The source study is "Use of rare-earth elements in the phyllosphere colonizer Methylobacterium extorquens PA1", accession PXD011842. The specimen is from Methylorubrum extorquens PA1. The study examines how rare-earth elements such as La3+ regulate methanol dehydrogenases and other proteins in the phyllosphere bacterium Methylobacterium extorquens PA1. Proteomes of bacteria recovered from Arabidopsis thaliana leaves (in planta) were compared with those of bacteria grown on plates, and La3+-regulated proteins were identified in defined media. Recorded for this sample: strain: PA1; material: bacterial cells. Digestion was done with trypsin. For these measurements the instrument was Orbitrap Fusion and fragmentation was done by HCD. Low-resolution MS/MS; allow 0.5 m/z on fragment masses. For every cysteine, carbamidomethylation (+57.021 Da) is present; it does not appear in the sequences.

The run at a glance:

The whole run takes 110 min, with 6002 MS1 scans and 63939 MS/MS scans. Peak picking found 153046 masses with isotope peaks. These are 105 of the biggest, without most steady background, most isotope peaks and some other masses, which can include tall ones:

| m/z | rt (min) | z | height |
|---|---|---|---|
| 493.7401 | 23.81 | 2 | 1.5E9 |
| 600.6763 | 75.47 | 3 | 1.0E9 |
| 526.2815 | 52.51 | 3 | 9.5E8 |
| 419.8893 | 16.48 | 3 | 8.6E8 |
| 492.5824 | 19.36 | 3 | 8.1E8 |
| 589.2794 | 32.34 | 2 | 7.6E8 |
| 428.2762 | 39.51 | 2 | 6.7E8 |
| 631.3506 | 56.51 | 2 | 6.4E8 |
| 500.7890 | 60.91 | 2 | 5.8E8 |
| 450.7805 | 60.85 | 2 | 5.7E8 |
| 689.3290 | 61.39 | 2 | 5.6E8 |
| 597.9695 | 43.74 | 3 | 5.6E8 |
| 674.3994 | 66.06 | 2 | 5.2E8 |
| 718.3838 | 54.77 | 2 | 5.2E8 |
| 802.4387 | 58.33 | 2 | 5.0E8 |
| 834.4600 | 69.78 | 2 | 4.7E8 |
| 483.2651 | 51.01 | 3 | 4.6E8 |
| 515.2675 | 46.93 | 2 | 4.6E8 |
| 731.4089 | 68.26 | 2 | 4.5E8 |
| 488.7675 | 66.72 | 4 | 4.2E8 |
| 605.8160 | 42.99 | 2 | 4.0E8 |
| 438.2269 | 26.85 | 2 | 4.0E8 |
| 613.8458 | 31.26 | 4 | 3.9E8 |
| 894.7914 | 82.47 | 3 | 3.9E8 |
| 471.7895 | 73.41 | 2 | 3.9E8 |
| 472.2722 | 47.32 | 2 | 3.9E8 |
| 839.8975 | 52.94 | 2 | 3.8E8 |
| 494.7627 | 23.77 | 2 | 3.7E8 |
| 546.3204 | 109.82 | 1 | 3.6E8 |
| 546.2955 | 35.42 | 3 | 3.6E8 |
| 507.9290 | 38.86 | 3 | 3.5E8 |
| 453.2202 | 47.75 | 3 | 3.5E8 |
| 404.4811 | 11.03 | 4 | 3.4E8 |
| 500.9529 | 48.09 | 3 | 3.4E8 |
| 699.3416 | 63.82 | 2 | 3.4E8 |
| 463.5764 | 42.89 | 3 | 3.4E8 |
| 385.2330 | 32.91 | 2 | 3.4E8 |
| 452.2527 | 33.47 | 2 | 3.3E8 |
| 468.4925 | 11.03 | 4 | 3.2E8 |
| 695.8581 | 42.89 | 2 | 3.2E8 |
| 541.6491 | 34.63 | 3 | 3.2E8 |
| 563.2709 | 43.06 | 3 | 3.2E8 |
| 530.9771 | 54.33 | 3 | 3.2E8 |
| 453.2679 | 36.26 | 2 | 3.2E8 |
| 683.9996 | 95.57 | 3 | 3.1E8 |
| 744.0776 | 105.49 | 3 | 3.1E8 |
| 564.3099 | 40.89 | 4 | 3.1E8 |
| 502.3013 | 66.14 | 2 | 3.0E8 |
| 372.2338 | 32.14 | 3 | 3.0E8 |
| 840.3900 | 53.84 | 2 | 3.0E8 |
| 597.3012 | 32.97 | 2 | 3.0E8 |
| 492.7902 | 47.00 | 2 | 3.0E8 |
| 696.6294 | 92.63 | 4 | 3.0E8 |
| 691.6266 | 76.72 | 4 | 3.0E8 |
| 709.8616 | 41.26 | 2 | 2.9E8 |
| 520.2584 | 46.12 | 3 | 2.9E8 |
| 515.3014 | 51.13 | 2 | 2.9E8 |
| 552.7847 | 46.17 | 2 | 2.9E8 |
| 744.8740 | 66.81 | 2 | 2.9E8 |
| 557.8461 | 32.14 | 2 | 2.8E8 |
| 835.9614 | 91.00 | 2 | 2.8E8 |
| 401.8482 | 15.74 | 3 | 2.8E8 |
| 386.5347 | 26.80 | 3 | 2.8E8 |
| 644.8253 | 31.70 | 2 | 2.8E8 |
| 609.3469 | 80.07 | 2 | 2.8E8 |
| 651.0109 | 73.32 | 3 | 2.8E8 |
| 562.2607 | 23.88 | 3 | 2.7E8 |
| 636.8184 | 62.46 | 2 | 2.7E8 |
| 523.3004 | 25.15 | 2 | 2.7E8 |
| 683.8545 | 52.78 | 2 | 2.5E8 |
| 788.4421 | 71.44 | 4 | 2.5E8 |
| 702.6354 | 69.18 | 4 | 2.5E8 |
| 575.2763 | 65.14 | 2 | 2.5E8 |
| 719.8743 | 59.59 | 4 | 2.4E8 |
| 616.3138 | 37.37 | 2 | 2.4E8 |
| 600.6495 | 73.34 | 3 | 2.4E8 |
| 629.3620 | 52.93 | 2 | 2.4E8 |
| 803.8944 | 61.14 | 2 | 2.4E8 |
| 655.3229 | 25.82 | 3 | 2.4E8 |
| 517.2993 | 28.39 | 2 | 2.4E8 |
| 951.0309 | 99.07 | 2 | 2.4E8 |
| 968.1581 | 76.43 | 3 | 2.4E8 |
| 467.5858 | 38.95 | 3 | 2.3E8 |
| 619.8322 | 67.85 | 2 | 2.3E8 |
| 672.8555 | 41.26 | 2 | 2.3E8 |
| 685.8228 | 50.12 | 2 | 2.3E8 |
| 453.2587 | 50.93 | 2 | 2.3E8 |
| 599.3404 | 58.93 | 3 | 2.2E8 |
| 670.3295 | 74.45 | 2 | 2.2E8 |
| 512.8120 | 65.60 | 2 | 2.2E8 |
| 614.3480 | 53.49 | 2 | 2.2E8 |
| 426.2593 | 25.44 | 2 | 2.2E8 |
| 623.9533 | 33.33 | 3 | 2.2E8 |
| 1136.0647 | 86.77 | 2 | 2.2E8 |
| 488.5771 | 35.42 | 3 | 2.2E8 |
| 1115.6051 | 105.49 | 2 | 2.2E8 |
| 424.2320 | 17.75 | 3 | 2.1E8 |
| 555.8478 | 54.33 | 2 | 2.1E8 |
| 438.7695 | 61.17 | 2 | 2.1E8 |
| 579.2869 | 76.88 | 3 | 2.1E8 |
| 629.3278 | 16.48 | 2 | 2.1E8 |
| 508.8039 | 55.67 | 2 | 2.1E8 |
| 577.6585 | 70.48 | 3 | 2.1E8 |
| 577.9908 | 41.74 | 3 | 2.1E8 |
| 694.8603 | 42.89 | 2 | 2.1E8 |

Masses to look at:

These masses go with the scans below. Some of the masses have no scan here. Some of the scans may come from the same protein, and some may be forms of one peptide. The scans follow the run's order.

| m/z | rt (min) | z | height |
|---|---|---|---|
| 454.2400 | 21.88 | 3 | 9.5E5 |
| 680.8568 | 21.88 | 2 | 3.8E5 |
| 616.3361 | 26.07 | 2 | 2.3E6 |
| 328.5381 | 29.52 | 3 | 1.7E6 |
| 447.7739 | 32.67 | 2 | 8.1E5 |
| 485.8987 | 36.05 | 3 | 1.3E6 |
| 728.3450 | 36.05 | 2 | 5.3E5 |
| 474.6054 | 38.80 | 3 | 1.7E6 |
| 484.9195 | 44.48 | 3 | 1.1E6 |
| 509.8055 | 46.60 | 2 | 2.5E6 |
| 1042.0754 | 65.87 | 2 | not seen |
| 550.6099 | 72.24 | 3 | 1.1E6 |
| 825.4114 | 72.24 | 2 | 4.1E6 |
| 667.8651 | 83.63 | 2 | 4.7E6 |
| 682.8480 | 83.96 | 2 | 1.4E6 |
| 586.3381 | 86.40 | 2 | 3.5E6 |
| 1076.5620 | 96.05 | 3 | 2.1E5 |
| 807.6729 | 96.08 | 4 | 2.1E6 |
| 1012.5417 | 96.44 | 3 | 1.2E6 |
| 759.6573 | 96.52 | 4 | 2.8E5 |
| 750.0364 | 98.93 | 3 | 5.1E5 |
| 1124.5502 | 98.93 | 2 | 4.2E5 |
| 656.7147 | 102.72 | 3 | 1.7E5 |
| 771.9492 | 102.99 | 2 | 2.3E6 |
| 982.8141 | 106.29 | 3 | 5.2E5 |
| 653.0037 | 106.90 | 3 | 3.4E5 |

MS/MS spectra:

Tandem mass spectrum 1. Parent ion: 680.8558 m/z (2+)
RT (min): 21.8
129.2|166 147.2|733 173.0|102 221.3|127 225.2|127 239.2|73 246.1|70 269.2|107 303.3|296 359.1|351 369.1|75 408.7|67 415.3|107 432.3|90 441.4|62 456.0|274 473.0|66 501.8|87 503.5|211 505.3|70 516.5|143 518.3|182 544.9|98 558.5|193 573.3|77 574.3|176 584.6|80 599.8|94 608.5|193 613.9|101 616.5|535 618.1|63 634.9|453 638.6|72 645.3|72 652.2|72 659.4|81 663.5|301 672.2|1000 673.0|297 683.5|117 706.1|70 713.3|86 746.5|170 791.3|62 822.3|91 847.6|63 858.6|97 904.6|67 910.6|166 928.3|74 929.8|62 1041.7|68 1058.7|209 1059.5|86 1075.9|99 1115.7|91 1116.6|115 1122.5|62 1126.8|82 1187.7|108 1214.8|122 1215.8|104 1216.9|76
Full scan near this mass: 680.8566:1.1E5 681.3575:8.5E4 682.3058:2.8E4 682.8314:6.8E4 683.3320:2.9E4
First choice: ERETGAITAEGVK
Confidence: almost certain
Close rivals: none in contention
From: Penicillin-binding protein 1A (Mchl_3955, B7KYL5, Methylorubrum extorquens)
Assignments: precursor-H2O^2 at 672.2 | y_1 at 147.2 | y_12^2 at 616.5 | y_7^2 at 359.1 | y_3 at 303.3 | y_5 at 503.5 | b_10 at 1058.7 | b_11^2 at 558.5 | y_1-H2O at 129.2 | b_4 at 516.5 | b_12 at 1214.8 | b_2-NH3 at 269.2 | b_3 at 415.3 | b_12 M+1 at 1215.8 | y_11 at 1075.9 | b_8 at 858.6 | b_11 at 1115.7 | y_4 at 432.3 | b_5 at 573.3 | b_10-NH3 at 1041.7

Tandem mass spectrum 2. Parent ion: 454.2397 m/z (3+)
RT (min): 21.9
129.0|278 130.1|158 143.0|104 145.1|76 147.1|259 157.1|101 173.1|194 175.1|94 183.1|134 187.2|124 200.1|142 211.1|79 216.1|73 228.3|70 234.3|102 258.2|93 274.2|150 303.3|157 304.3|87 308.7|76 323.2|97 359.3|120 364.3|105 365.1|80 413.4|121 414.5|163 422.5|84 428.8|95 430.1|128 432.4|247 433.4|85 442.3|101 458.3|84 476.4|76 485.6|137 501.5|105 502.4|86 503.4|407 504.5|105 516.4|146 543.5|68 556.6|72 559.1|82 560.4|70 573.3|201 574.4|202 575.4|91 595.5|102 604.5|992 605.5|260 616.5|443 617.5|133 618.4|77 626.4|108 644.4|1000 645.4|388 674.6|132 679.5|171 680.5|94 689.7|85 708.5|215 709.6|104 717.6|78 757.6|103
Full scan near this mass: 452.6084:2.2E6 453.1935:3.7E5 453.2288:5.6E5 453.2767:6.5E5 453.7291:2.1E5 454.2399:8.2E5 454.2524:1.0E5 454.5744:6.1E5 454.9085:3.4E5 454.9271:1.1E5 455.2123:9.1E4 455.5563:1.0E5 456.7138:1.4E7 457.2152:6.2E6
Same neutral mass as scan 1, in a different charge state and at about the same time. Shared peaks include scan 1's b_4, b_5, y_1, y_3, y_4, y_5, y_7^2 and y_12^2.
First choice: ERETGAITAEGVK
Confidence: almost certain
Close rivals: none in contention
From: Penicillin-binding protein 1A (Mchl_3955, B7KYL5, Methylorubrum extorquens)
Assignments: b_6 at 644.4 | y_6 at 604.5 | y_12^2 at 616.5 | y_5 at 503.4 | b_6 M+1 at 645.4 | y_6 M+1 at 605.5 | y_1 at 147.1 | y_4 at 432.4 | b_5 at 573.3 | y_3 at 303.3 | b_4 at 516.4 | b_8^2 at 430.1 | y_7^2 at 359.3 | b_6-H2O at 626.4 | y_5 M+1 at 504.5 | b_7 at 757.6 | a_2 at 258.2 | y_4 M+1 at 433.4 | y_7 at 717.6 | y_2-H2O at 228.3

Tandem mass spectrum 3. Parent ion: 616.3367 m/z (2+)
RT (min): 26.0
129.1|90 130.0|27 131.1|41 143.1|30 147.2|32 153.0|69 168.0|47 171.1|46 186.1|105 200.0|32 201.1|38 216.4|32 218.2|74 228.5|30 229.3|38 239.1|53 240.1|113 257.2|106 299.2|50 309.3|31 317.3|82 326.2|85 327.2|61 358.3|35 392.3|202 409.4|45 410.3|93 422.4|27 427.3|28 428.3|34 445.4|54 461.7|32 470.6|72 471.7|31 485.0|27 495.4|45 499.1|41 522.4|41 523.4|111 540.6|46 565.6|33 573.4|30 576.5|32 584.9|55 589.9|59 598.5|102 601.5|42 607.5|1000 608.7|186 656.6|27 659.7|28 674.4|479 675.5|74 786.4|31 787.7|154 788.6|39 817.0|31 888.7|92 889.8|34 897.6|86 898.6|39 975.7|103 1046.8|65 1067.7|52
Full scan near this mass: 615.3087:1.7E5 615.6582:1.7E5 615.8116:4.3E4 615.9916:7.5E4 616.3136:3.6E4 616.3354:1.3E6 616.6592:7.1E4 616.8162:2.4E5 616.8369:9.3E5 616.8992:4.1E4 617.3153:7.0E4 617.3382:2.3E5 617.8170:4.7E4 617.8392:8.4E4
First choice: QGASTITQQVAK
Confidence: almost certain
Close rivals: none in contention
From: Penicillin-binding protein 1A (Mchl_3955, B7KYL5, Methylorubrum extorquens)
Assignments: precursor-H2O^2 at 607.5 | y_6 at 674.4 | y_7 or b_8 at 787.7 | b_3-NH3 at 240.1 | b_3 at 257.2 | b_2 at 186.1 | y_9 at 975.7 | y_8 at 888.7 | y_1-H2O at 129.1 | b_9-H2O at 897.6 | b_4-H2O at 326.2 | y_3 at 317.3 | y_6 M+1 at 675.5 | y_2 at 218.2 | y_10 at 1046.8 | b_11-H2O at 1067.7 | a_3 at 229.3 | y_8 M+1 at 889.8 | y_1 at 147.2 | y_5 at 573.4 | y_6-H2O at 656.6

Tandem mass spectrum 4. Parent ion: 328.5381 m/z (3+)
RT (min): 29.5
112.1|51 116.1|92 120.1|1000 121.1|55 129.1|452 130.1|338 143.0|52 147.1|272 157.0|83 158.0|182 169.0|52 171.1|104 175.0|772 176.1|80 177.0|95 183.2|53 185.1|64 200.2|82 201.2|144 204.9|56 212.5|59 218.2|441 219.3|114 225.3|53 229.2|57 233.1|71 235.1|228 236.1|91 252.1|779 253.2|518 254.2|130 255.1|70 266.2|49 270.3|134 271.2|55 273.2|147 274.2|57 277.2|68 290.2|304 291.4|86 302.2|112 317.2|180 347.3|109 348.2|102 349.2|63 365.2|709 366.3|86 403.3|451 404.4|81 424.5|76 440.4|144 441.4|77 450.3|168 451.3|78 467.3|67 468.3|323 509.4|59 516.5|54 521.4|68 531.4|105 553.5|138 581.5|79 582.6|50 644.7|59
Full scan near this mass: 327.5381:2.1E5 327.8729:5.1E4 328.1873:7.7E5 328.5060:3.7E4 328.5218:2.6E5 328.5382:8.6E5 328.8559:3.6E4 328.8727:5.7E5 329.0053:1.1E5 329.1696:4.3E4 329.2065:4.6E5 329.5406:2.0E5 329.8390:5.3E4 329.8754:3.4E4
First choice: IRPTLIDR
Confidence: more likely than not
Close rivals: none in contention
From: Penicillin-binding protein 1A (Mchl_3955, B7KYL5, Methylorubrum extorquens), if the peptide is right
Assignments: y_1 at 175.0 | y_3 at 403.3 | b_4 at 468.3 | y_2 at 290.2 | b_4-H2O at 450.3 | y_2-NH3 at 273.2 | b_2 at 270.3 | y_3 M+1 at 404.4 | b_5 at 581.5 | y_4 at 516.5

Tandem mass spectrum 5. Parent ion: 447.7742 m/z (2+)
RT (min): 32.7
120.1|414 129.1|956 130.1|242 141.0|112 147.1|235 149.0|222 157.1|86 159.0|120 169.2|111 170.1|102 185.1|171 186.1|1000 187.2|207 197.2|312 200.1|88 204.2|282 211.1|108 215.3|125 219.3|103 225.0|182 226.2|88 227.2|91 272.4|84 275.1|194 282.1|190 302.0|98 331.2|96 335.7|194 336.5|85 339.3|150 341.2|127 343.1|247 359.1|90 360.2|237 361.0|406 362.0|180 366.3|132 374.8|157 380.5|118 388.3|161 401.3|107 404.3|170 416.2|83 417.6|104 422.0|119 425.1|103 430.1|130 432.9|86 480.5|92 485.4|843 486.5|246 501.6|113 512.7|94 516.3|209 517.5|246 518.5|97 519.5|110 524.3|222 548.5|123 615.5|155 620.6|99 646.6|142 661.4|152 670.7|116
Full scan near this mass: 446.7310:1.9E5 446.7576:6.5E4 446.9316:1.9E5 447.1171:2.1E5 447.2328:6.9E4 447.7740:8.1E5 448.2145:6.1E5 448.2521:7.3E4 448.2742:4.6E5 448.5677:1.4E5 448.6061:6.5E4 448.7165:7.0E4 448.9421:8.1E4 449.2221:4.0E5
First choice: (pyro)-QIGKPLAGK
Confidence: almost certain
Close rivals: none in contention
From: Penicillin-binding protein 1A (Mchl_3955, B7KYL5, Methylorubrum extorquens)
Assignments: y_2-H2O at 186.1 | y_1-H2O at 129.1 | y_5 at 485.4 | a_2 at 197.2 | y_2 at 204.2 | y_5 M+1 at 486.5 | y_1 at 147.1 | y_3 at 275.1 | b_3 at 282.1 | b_2 at 225.0 | y_4 at 388.3

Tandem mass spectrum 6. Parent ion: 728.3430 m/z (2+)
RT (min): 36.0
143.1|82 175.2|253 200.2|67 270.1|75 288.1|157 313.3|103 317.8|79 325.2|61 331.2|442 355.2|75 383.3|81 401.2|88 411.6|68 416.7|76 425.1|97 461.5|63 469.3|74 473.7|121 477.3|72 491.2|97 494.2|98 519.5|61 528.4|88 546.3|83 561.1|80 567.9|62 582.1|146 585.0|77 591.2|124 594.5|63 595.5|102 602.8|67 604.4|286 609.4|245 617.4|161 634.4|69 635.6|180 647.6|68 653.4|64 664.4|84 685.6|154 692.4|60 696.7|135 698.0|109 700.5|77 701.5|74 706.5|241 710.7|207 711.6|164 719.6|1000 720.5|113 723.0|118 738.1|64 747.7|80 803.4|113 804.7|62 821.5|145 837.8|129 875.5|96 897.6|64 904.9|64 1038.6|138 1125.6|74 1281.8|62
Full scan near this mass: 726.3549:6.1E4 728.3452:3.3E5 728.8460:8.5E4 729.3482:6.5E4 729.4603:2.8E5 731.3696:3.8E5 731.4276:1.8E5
First choice: ESALYAPDYDRR
Confidence: highly likely
Close rivals: none in contention
From: Precorrin-4 C(11)-methyltransferase (cobM, A0AAX3WJX2, Methylorubrum extorquens)
Assignments: precursor-H2O^2 at 719.6 | y_2 at 331.2 | y_1 at 175.2 | y_4 at 609.4 | y_5-H2O at 706.5 | b_6 at 635.6 | b_6-H2O at 617.4 | b_3 at 288.1 | y_6 at 821.5 | y_8-NH3 at 1038.6 | y_6-H2O at 803.4 | y_2-H2O at 313.3 | y_7-NH3 at 875.5 | b_4 at 401.2 | y_8^2 at 528.4 | b_5-H2O at 546.3 | b_4-H2O at 383.3 | y_9^2 at 585.0 | b_3-H2O at 270.1 | b_10 at 1125.6 | y_6^2 at 411.6 | b_11 at 1281.8 | y_8-H2O^2 at 519.5

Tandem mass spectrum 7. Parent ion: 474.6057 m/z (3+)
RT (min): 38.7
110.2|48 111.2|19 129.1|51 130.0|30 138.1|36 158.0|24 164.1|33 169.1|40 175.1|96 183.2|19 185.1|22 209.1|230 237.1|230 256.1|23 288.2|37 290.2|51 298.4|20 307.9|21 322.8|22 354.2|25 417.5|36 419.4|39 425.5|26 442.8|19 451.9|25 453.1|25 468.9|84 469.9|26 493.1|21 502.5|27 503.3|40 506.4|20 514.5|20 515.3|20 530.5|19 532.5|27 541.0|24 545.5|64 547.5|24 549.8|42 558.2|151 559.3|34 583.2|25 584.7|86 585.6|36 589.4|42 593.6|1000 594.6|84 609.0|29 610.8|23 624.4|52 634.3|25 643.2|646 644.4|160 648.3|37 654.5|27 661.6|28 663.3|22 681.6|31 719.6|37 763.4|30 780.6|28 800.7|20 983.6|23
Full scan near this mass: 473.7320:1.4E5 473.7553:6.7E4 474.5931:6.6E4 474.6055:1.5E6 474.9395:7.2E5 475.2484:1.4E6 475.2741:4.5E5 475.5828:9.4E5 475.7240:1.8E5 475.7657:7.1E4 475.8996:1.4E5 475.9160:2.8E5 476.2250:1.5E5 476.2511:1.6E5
First choice: HVAPVRTELPFR
Confidence: almost certain
Close rivals: none in contention
From: Anthranilate phosphoribosyltransferase (trpD, A9W900, Methylorubrum extorquens)
Assignments: y_10^2 at 593.6 | y_11^2 at 643.2 | a_2 at 209.1 | b_2 at 237.1 | y_9^2 at 558.2 | y_1 at 175.1 | y_10-H2O^2 or y_10-NH3^2 at 584.7 | precursor-H2O^3 at 468.9 | b_11^2 at 624.4 | b_3-H2O at 290.2 | y_4 at 532.5 | b_9^2 at 502.5

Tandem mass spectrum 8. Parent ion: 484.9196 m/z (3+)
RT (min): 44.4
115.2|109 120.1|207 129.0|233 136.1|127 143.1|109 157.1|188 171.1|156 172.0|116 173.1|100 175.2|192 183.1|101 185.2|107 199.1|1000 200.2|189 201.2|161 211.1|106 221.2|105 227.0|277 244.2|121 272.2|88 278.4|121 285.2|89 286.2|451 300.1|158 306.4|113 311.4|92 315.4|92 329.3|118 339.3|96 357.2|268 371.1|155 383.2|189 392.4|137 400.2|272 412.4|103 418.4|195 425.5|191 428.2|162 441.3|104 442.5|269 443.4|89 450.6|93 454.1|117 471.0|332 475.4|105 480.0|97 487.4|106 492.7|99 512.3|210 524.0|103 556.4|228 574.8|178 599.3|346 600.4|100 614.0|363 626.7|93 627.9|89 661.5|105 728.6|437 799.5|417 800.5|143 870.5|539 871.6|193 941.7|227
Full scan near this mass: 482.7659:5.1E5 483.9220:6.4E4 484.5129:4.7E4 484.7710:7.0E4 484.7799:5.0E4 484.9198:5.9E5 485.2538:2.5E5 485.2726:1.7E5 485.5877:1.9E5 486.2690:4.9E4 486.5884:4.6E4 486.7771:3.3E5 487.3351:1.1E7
First choice: LLGDLAAAESAHER
Confidence: almost certain
Close rivals: none in contention
From: Rubrerythrin family protein (BK022_25060, A0A1S1P0E8, Methylorubrum extorquens)
Assignments: a_2 at 199.1 | y_8 at 870.5 | y_2-H2O at 286.2 | y_6 at 728.6 | y_7 at 799.5 | y_12^2 at 614.0 | y_5 at 599.3 | y_9^2 or b_10^2 at 471.0 | b_10 or y_9 at 941.7 | y_4 or b_5 at 512.3 | y_8 M+1 at 871.6 | y_1 at 175.2 | y_7 M+1 at 800.5 | y_3 at 441.3 | y_5 M+1 at 600.4

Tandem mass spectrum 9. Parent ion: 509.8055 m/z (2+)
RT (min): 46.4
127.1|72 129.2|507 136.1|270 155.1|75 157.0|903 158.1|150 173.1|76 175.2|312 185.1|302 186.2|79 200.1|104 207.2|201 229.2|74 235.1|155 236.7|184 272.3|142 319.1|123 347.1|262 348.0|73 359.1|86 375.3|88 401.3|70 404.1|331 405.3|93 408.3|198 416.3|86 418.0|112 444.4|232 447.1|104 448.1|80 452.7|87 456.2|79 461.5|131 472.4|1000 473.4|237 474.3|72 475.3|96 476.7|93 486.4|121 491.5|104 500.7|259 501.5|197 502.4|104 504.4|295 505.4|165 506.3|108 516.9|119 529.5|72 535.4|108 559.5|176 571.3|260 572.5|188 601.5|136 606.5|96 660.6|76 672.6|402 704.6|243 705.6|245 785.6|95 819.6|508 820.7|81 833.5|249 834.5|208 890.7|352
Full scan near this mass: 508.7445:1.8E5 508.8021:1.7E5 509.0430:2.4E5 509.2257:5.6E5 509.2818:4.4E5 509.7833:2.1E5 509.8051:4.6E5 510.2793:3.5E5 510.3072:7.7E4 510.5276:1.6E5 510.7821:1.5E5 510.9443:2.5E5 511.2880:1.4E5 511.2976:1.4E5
First choice: KAFIDGLVR
Confidence: almost certain
Close rivals: none in contention
From: Penicillin-binding protein 1A (Mchl_3955, B7KYL5, Methylorubrum extorquens)
Assignments: y_7 at 819.6 | y_6 at 672.6 | y_8 at 890.7 | y_1 at 175.2 | b_3 at 347.1 | y_4 at 444.4 | y_5 at 559.5 | b_2 at 200.1 | y_7 M+1 at 820.7 | y_7-H2O^2 at 401.3

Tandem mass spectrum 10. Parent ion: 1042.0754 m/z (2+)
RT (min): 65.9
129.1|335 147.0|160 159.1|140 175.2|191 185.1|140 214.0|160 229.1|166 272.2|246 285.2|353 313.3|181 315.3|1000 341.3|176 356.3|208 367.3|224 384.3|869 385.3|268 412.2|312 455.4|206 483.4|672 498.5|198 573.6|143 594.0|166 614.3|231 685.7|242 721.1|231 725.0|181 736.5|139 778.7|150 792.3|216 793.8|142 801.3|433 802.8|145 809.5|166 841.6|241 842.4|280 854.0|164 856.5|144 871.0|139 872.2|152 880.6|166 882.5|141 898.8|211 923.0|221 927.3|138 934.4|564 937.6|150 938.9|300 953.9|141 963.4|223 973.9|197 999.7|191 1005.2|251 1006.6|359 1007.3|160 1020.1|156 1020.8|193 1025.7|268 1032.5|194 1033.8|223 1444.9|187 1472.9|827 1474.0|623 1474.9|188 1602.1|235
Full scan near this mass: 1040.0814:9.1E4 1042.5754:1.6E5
First choice: AVAAAVKPGDVVYVEAIDPAK
Confidence: almost certain
Close rivals: none in contention
From: Penicillin-binding protein 1A (Mchl_3955, B7KYL5, Methylorubrum extorquens)
Assignments: y_3 at 315.3 | b_5 at 384.3 | y_14 at 1472.9 | b_6 at 483.4 | y_14 M+1 at 1474.0 | y_15^2 at 801.3 | y_20^2 at 1006.6 | a_4 at 285.2 | y_1-H2O at 129.1 | y_4-H2O at 412.2 | y_8 at 842.4 | b_5 M+1 at 385.3 | y_6 at 614.3 | a_5 at 356.3 | a_6 at 455.4 | b_4 at 313.3 | b_10 at 880.6 | a_3 at 214.0 | y_1 at 147.0

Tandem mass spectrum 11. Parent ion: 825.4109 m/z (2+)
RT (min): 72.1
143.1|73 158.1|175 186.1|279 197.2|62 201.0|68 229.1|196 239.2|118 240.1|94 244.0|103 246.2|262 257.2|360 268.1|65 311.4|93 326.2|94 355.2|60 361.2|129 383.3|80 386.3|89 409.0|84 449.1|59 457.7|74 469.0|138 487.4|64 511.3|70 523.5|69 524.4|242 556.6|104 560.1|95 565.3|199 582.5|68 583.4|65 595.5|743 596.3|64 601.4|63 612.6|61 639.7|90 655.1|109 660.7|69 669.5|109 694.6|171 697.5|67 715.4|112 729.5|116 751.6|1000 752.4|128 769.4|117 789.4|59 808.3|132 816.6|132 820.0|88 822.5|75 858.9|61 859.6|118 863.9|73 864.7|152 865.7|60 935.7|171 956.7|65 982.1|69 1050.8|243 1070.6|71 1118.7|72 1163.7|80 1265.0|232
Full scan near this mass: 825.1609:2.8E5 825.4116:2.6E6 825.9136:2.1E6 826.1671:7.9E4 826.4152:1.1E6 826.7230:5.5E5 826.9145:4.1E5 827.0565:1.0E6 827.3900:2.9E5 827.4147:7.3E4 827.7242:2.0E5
First choice: NAAETLDALGVAYDAR
Confidence: almost certain
Close rivals: none in contention
From: N5-carboxyaminoimidazole ribonucleotide mutase (purE, A0A2N9AT94, Methylorubrum extorquens)
Assignments: y_7 at 751.6 | y_5 at 595.5 | b_3 at 257.2 | b_2 at 186.1 | y_2 at 246.2 | y_10 at 1050.8 | y_4 at 524.4 | y_12 at 1265.0 | a_2 or y_1-NH3 at 158.1 | y_6 at 694.6 | y_9 at 935.7 | y_8 at 864.7 | precursor-H2O^2 at 816.6 | y_3 at 361.2 | y_7 M+1 at 752.4 | b_3-H2O at 239.2 | b_8-NH3 at 769.4 | b_7 at 715.4 | b_4 at 386.3 | y_11 at 1163.7 | b_10 at 956.7 | b_5 at 487.4 | y_5 M+1 at 596.3 | y_8 M+1 at 865.7

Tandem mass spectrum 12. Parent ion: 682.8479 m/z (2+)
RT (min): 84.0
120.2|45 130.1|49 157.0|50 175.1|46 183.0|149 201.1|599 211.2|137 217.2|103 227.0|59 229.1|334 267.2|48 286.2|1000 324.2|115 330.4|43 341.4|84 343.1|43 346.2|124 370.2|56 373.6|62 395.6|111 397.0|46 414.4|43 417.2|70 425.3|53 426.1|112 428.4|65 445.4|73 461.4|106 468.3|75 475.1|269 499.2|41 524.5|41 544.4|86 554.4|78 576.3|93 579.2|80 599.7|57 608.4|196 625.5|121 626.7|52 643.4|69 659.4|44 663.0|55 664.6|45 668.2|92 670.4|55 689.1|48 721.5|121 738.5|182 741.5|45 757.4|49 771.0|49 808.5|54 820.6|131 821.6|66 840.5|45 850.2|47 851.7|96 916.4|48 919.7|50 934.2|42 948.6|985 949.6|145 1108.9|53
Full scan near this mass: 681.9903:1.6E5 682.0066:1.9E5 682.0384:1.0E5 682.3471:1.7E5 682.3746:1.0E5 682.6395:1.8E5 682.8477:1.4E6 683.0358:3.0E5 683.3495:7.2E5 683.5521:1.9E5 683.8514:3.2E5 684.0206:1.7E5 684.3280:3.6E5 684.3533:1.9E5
First choice: DIGMPLIAEYSR
Confidence: almost certain
Close rivals: none in contention
From: Penicillin-binding protein 1A (Mchl_3955, B7KYL5, Methylorubrum extorquens)
Assignments: b_3 at 286.2 | y_8 at 948.6 | a_2 at 201.1 | b_2 at 229.1 | y_8^2 at 475.1 | y_5-NH3 at 608.4 | y_6 at 738.5 | y_8 M+1 at 949.6 | b_2-H2O at 211.2 | y_6-NH3 at 721.5 | y_5 or y_11^2 at 625.5 | y_7 at 851.7 | y_4 at 554.4 | b_4 at 417.2 | y_3 at 425.3 | y_1 at 175.1

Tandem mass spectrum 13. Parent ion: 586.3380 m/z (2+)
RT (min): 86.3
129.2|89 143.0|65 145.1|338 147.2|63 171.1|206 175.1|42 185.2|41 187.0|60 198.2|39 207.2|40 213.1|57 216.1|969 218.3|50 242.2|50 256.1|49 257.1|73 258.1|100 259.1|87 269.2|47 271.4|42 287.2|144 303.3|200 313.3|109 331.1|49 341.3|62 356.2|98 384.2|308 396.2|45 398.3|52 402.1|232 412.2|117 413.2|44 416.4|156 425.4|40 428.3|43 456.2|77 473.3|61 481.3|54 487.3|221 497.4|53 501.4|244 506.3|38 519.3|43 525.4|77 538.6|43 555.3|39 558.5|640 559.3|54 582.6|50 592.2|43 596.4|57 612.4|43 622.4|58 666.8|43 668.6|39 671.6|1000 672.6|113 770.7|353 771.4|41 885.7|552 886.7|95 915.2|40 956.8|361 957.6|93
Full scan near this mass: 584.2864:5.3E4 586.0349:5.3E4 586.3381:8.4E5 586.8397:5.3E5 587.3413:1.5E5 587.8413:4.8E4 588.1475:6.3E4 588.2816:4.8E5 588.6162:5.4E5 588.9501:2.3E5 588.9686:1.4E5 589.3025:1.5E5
First choice: SGAADVLAALGVK
Confidence: almost certain
Close rivals: none in contention
From: Anthranilate phosphoribosyltransferase (trpD, A9W900, Methylorubrum extorquens)
Assignments: y_7 at 671.6 | b_3 at 216.1 | y_6 at 558.5 | y_9 at 885.7 | y_10 at 956.8 | y_8 at 770.7 | b_2 at 145.1 | b_5-H2O at 384.2 | b_6 at 501.4 | b_5 at 402.1 | y_5 at 487.3 | y_3 at 303.3 | y_4 at 416.4 | b_4 at 287.2 | y_7 M+1 at 672.6 | y_9 M+1 at 886.7 | y_10 M+1 at 957.6 | y_1-H2O at 129.2 | y_1 at 147.2 | a_6 at 473.3 | b_7-H2O at 596.4 | y_6 M+1 at 559.3 | y_4-H2O at 398.3 | b_4-H2O at 269.2 | b_3-H2O at 198.2

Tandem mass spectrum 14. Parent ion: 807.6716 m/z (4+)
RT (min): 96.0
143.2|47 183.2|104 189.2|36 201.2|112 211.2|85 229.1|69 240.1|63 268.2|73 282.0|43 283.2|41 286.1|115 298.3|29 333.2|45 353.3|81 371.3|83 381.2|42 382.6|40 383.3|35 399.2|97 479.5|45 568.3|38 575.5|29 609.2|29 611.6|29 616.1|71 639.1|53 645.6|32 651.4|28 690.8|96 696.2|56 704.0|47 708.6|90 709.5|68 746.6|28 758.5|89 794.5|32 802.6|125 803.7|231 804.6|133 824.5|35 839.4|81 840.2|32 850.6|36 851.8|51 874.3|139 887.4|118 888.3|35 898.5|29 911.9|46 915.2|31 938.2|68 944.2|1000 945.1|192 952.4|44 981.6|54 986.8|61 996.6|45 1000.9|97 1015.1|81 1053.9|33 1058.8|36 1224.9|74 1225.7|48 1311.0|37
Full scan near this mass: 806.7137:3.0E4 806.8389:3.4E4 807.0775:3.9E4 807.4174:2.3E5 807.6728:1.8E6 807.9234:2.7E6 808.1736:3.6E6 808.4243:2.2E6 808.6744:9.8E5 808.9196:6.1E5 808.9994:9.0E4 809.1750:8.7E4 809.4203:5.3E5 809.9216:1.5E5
First choice: EVGLPLATLDDLRGGDPEHNAAALGAVLEGTR
Confidence: highly likely
Close rivals: none in contention
From: Anthranilate phosphoribosyltransferase (trpD, A9W900, Methylorubrum extorquens)
Assignments: y_28^3 at 944.2 | y_26^3 at 874.3 | y_8 at 802.6 | b_3 at 286.1 | a_2 at 201.2 | y_30^3 at 1000.9 | b_4 at 399.2 | y_14^2 at 690.8 | b_2-H2O at 211.2 | a_4 at 371.3 | b_3-H2O at 268.2 | b_2 at 229.1 | y_3 at 333.2 | b_4-H2O at 381.2 | y_9-NH3 at 898.5 | y_5 at 575.5 | b_6 at 609.2

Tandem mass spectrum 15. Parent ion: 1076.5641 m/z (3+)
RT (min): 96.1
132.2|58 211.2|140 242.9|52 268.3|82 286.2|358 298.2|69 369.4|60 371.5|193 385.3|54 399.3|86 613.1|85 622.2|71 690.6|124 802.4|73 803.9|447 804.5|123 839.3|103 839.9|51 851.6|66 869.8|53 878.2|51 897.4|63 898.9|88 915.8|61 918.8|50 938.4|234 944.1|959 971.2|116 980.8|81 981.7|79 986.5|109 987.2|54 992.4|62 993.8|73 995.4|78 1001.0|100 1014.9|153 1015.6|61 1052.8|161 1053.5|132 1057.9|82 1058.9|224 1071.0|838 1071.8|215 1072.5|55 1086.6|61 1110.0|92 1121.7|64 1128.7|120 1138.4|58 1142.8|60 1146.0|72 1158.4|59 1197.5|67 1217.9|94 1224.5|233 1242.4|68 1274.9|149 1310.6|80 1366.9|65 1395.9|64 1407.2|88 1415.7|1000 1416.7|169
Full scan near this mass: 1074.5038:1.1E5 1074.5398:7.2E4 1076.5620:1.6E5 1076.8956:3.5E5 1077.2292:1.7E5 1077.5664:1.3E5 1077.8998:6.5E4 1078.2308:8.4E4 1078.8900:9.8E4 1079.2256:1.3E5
Same neutral mass as scan 14, at another charge and at about the same time. Recurring here: that scan's b_3, b_4, y_8, y_14^2, y_28^3 and y_30^3.
First choice: EVGLPLATLDDLRGGDPEHNAAALGAVLEGTR
Confidence: almost certain
Close rivals: none in contention
From: Anthranilate phosphoribosyltransferase (trpD, A9W900, Methylorubrum extorquens)
Assignments: y_28^2 at 1415.7 | y_28^3 at 944.1 | precursor-H2O^3 at 1071.0 | y_16^2 at 803.9 | b_3 at 286.2 | y_21^2 at 1052.8 | y_25^2 at 1274.9 | b_2-H2O at 211.2 | y_14^2 at 690.6 | y_12 at 1128.7 | y_10 at 986.5 | y_30^3 at 1001.0 | y_22^2 at 1110.0 | b_4 at 399.3 | y_26^2 at 1310.6 | y_8 at 802.4 | b_19^2 at 993.8 | b_17-H2O^2 at 851.6 | y_27^2 at 1366.9 | b_22^2 at 1121.7 | y_9-H2O at 897.4 | y_20-H2O^2 at 987.2

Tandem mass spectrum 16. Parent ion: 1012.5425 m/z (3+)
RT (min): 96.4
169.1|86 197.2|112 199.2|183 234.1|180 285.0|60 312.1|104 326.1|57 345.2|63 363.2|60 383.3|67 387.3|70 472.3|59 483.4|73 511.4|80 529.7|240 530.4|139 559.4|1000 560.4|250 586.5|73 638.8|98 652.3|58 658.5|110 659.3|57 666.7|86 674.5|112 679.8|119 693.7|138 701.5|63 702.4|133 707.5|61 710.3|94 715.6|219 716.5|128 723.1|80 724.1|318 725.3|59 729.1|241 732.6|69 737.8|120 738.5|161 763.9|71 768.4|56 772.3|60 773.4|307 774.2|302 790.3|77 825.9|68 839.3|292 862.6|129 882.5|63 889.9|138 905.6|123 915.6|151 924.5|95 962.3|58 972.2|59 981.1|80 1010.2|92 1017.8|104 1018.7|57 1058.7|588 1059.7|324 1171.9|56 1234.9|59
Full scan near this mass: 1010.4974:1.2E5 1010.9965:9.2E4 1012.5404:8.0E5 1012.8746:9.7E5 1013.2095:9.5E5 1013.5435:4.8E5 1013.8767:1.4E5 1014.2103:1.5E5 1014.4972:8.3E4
First choice: VVIAGAGGAAHLPGMTAAMTSLPVFGVPVESK
Confidence: almost certain
Close rivals: none in contention
From: N5-carboxyaminoimidazole ribonucleotide mutase (purE, A0A2N9AT94, Methylorubrum extorquens)
Assignments: y_5 at 559.4 | y_10 at 1058.7 | y_10 M+1 at 1059.7 | b_18^2 at 773.4 | b_19^2 at 839.3 | y_5 M+1 at 560.4 | b_17-H2O^2 at 729.1 | y_7 at 715.6 | b_2 at 199.2 | y_2 at 234.1 | b_20^2 at 889.9 | b_16-H2O^2 at 693.7 | b_16^2 at 702.4 | y_8 at 862.6 | y_7 M+1 at 716.5 | b_17^2 at 737.8 | y_6 at 658.5 | y_20^2 at 1010.2 | b_6 at 511.4 | a_6 at 483.4 | b_4 at 383.3 | y_3-H2O at 345.2 | y_3 at 363.2 | y_25^2 at 1234.9

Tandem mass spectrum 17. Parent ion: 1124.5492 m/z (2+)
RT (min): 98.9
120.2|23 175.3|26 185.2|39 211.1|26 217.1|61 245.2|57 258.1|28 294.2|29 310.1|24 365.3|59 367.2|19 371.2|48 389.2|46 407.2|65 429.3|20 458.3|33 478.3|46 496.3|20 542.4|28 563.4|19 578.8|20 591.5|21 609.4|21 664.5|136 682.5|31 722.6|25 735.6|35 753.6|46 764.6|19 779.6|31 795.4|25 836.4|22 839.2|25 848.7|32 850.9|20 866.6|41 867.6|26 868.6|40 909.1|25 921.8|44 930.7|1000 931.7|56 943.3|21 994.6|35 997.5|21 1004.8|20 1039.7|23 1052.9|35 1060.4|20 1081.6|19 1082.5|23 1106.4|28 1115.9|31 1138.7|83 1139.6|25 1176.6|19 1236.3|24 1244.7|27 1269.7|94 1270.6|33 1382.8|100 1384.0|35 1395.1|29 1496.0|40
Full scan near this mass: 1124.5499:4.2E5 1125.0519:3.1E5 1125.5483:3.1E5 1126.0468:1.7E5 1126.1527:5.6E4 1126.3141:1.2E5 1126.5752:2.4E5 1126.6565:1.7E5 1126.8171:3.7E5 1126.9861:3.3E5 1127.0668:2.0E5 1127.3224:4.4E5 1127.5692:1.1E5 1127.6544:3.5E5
First choice: MLGSPPVAIIMGSQSDWATMR
Confidence: almost certain
Close rivals: none in contention
From: N5-carboxyaminoimidazole ribonucleotide mutase (purE, A0A2N9AT94, Methylorubrum extorquens)
Assignments: y_17^2 at 930.7 | y_5 or b_7-H2O at 664.5 | y_12 or b_14 at 1382.8 | y_11 at 1269.7 | y_10 at 1138.7 | y_3 at 407.2 | b_2 at 245.2 | b_8 at 753.6 | y_4 at 478.3 | y_13 at 1496.0 | b_8-H2O at 735.6 | y_8 at 994.6 | a_5 at 458.3 | y_11 M+1 at 1270.6 | precursor-H2O^2 at 1115.9 | b_7 at 682.5 | y_6 at 779.6 | y_1 at 175.3 | y_10 M+1 at 1139.6 | y_9 at 1081.6

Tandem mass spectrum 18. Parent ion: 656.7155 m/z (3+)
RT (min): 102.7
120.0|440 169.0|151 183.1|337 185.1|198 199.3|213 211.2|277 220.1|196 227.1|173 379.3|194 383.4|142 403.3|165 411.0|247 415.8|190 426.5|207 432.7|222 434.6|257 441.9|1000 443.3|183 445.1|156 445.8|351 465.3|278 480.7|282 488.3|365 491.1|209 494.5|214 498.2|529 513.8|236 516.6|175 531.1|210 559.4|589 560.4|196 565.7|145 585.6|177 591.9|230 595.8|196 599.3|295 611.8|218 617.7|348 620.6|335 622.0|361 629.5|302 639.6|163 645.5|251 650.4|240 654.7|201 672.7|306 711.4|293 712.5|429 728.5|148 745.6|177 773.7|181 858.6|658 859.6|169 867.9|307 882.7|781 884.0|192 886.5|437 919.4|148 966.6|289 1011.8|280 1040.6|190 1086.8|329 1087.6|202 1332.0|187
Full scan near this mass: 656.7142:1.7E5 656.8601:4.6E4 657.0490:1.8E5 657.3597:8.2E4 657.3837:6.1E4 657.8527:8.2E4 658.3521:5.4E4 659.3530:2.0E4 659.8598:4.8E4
First choice: LREAAIGFVEPLIAALER
Confidence: almost certain
Close rivals: none in contention
From: ArsR family transcriptional regulator (KEC54_09185, A0AAX3WJE0, Methylorubrum extorquens)
Assignments: y_8^2 at 441.9 | y_8 at 882.7 | b_8 at 858.6 | y_5 at 559.4 | F immonium at 120.0 | y_4 at 488.3 | b_10 at 1086.8 | y_6 at 672.7 | y_11^2 at 629.5 | b_7 at 711.4 | y_9 at 1011.8 | b_10 M+1 at 1087.6 | y_5 M+1 at 560.4 | b_8 M+1 at 859.6

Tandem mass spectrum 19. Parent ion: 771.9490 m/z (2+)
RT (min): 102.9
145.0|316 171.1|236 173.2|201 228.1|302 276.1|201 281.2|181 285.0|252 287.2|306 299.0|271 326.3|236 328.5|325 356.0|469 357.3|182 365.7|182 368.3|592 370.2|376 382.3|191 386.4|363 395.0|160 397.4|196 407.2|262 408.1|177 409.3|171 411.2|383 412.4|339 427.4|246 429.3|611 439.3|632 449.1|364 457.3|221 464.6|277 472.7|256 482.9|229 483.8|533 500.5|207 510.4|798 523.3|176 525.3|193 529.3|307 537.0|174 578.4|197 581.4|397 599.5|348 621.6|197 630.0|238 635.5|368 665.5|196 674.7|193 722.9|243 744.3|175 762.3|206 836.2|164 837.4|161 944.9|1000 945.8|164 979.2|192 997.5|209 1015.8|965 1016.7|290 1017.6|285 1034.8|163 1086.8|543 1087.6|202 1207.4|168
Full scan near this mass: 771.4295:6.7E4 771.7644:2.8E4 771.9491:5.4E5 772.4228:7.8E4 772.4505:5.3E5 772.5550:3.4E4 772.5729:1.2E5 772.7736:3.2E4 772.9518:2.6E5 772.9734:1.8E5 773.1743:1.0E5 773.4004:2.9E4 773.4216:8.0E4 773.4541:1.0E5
First choice: ATGGGLAAPIVLDFLK
Confidence: highly likely
Close rivals: none in contention
From: Penicillin-binding protein 1A (Mchl_3955, B7KYL5, Methylorubrum extorquens)
Assignments: y_8 at 944.9 | y_9 at 1015.8 | b_7-H2O at 510.4 | b_6-H2O at 439.3 | y_10 at 1086.8 | b_8-H2O at 581.4 | y_5 at 635.5 | b_8 at 599.5 | b_4 at 287.2 | y_9 M+1 at 1016.7 | b_5-H2O at 326.3 | b_6 at 457.3 | y_10 M+1 at 1087.6 | b_2 at 173.2 | y_8 M+1 at 945.8

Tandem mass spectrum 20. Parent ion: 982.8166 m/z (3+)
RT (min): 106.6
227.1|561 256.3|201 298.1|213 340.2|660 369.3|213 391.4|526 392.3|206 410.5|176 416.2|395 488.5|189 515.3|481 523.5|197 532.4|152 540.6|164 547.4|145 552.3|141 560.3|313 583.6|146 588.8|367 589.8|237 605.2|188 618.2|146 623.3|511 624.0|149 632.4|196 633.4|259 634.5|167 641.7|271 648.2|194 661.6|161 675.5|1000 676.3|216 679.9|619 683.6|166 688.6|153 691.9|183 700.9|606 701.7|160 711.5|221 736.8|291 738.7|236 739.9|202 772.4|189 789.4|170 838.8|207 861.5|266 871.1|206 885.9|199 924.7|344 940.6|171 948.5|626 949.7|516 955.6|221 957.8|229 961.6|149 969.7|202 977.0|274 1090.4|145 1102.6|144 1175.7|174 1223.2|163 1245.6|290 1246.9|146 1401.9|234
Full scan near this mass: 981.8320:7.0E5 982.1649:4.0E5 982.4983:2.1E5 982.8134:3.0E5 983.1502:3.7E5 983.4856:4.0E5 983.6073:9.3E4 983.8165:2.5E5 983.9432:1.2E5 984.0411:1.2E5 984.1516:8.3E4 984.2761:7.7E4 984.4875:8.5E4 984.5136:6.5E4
First choice: IAACPVCLYAGSLVAPEILSWCPDGAR
Confidence: highly likely
Close rivals: none in contention
From: Precorrin-4 C(11)-methyltransferase (cobM, A0AAX3WJX2, Methylorubrum extorquens)
Assignments: y_6 at 675.5 | y_8 at 948.5 | b_13-H2O^2 at 679.9 | y_12^2 at 700.9 | y_5 at 515.3 | b_4 at 416.2 | b_10^2 at 560.3 | y_13^2 at 736.8 | b_12-H2O at 1245.6 | precursor-H2O^3 at 977.0 | y_7 at 861.5 | b_14^2 at 738.7 | y_6 M+1 at 676.3 | b_3 at 256.3 | y_16^2 at 885.9 | b_7 at 772.4

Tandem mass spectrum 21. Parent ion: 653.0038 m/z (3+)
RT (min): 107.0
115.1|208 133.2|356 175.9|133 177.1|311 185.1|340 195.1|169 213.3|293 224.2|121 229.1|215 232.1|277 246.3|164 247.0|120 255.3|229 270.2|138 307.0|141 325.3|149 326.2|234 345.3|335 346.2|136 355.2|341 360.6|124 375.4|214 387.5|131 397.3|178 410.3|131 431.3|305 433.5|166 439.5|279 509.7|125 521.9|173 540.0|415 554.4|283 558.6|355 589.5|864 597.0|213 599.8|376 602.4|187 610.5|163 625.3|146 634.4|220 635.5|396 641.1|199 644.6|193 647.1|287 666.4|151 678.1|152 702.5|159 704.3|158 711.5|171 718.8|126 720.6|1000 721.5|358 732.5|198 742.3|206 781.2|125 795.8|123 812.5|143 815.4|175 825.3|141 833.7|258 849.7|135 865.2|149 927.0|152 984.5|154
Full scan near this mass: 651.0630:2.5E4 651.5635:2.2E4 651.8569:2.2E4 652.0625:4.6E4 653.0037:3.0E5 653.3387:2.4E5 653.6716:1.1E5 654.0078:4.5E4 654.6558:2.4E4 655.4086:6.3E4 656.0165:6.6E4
First choice: IVDTAPLDLDAIMDEIGR
Confidence: almost certain
Close rivals: none in contention
From: Precorrin-4 C(11)-methyltransferase (cobM, A0AAX3WJX2, Methylorubrum extorquens)
Assignments: y_6 at 720.6 | y_5 at 589.5 | y_6 M+1 at 721.5 | a_2 at 185.1 | y_3 at 345.3 | b_2 at 213.3 | precursor-H2O^3 at 647.1 | y_2 at 232.1 | y_7 at 833.7 | y_15^2 or y_7-H2O at 815.4 | b_2-H2O at 195.1 | y_6-H2O at 702.5

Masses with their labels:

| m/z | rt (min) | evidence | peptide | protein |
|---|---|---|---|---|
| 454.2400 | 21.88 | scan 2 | ERETGAITAEGVK | Penicillin-binding protein 1A (B7KYL5) |
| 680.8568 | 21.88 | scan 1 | ERETGAITAEGVK | Penicillin-binding protein 1A (B7KYL5) |
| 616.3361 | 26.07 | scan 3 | QGASTITQQVAK | Penicillin-binding protein 1A (B7KYL5) |
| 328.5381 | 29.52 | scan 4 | IRPTLIDR (uncertain) | Penicillin-binding protein 1A (B7KYL5), if the peptide is right |
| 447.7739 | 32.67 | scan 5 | (pyro)-QIGKPLAGK | Penicillin-binding protein 1A (B7KYL5) |
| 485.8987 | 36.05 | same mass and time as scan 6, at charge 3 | ESALYAPDYDRR | cobM |
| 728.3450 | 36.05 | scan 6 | ESALYAPDYDRR | cobM |
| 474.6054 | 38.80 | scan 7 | HVAPVRTELPFR | trpD |
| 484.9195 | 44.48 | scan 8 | LLGDLAAAESAHER | Rubrerythrin family protein (A0A1S1P0E8) |
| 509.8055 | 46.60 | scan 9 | KAFIDGLVR | Penicillin-binding protein 1A (B7KYL5) |
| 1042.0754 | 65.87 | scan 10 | AVAAAVKPGDVVYVEAIDPAK | Penicillin-binding protein 1A (B7KYL5) |
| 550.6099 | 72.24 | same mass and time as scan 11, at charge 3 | NAAETLDALGVAYDAR | purE |
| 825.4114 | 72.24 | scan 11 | NAAETLDALGVAYDAR | purE |
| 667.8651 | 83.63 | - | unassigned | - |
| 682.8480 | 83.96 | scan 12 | DIGMPLIAEYSR | Penicillin-binding protein 1A (B7KYL5) |
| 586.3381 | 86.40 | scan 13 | SGAADVLAALGVK | trpD |
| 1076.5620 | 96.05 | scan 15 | EVGLPLATLDDLRGGDPEHNAAALGAVLEGTR | trpD |
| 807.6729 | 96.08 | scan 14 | EVGLPLATLDDLRGGDPEHNAAALGAVLEGTR | trpD |
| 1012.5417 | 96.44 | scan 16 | VVIAGAGGAAHLPGMTAAMTSLPVFGVPVESK | purE |
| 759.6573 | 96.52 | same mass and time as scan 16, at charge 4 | VVIAGAGGAAHLPGMTAAMTSLPVFGVPVESK | purE |
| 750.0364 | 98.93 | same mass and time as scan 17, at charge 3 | MLGSPPVAIIMGSQSDWATMR | purE |
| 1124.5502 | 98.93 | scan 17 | MLGSPPVAIIMGSQSDWATMR | purE |
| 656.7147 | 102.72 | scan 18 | LREAAIGFVEPLIAALER | ArsR family transcriptional regulator (A0AAX3WJE0) |
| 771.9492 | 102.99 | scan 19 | ATGGGLAAPIVLDFLK | Penicillin-binding protein 1A (B7KYL5) |
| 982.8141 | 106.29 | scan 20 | IAACPVCLYAGSLVAPEILSWCPDGAR | cobM |
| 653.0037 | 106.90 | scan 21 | IVDTAPLDLDAIMDEIGR | cobM |

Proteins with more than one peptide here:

- Scans 1, 2, 3, 5, 9, 10, 12 and 19: 7 peptides of Penicillin-binding protein 1A (Mchl_3955, B7KYL5, Methylorubrum extorquens). These scans cover residues 119-130, 311-319, 386-398, 403-423, 544-555, 669-677 and 714-729 of its 805 residues. Scan 4 may belong here too.
- Scans 6, 20 and 21: 3 peptides of Precorrin-4 C(11)-methyltransferase (cobM, A0AAX3WJX2, Methylorubrum extorquens). These scans cover residues 24-68 and 236-247 of its 266 residues.
- Scans 7, 13, 14 and 15: 3 peptides of Anthranilate phosphoribosyltransferase (trpD, A9W900, Methylorubrum extorquens). These scans cover residues 119-131, 162-173 and 253-284 of its 337 residues.
- Scans 11, 16 and 17: 3 peptides of N5-carboxyaminoimidazole ribonucleotide mutase (purE, A0A2N9AT94, Methylorubrum extorquens). These scans cover residues 6-42 and 67-98 of its 170 residues.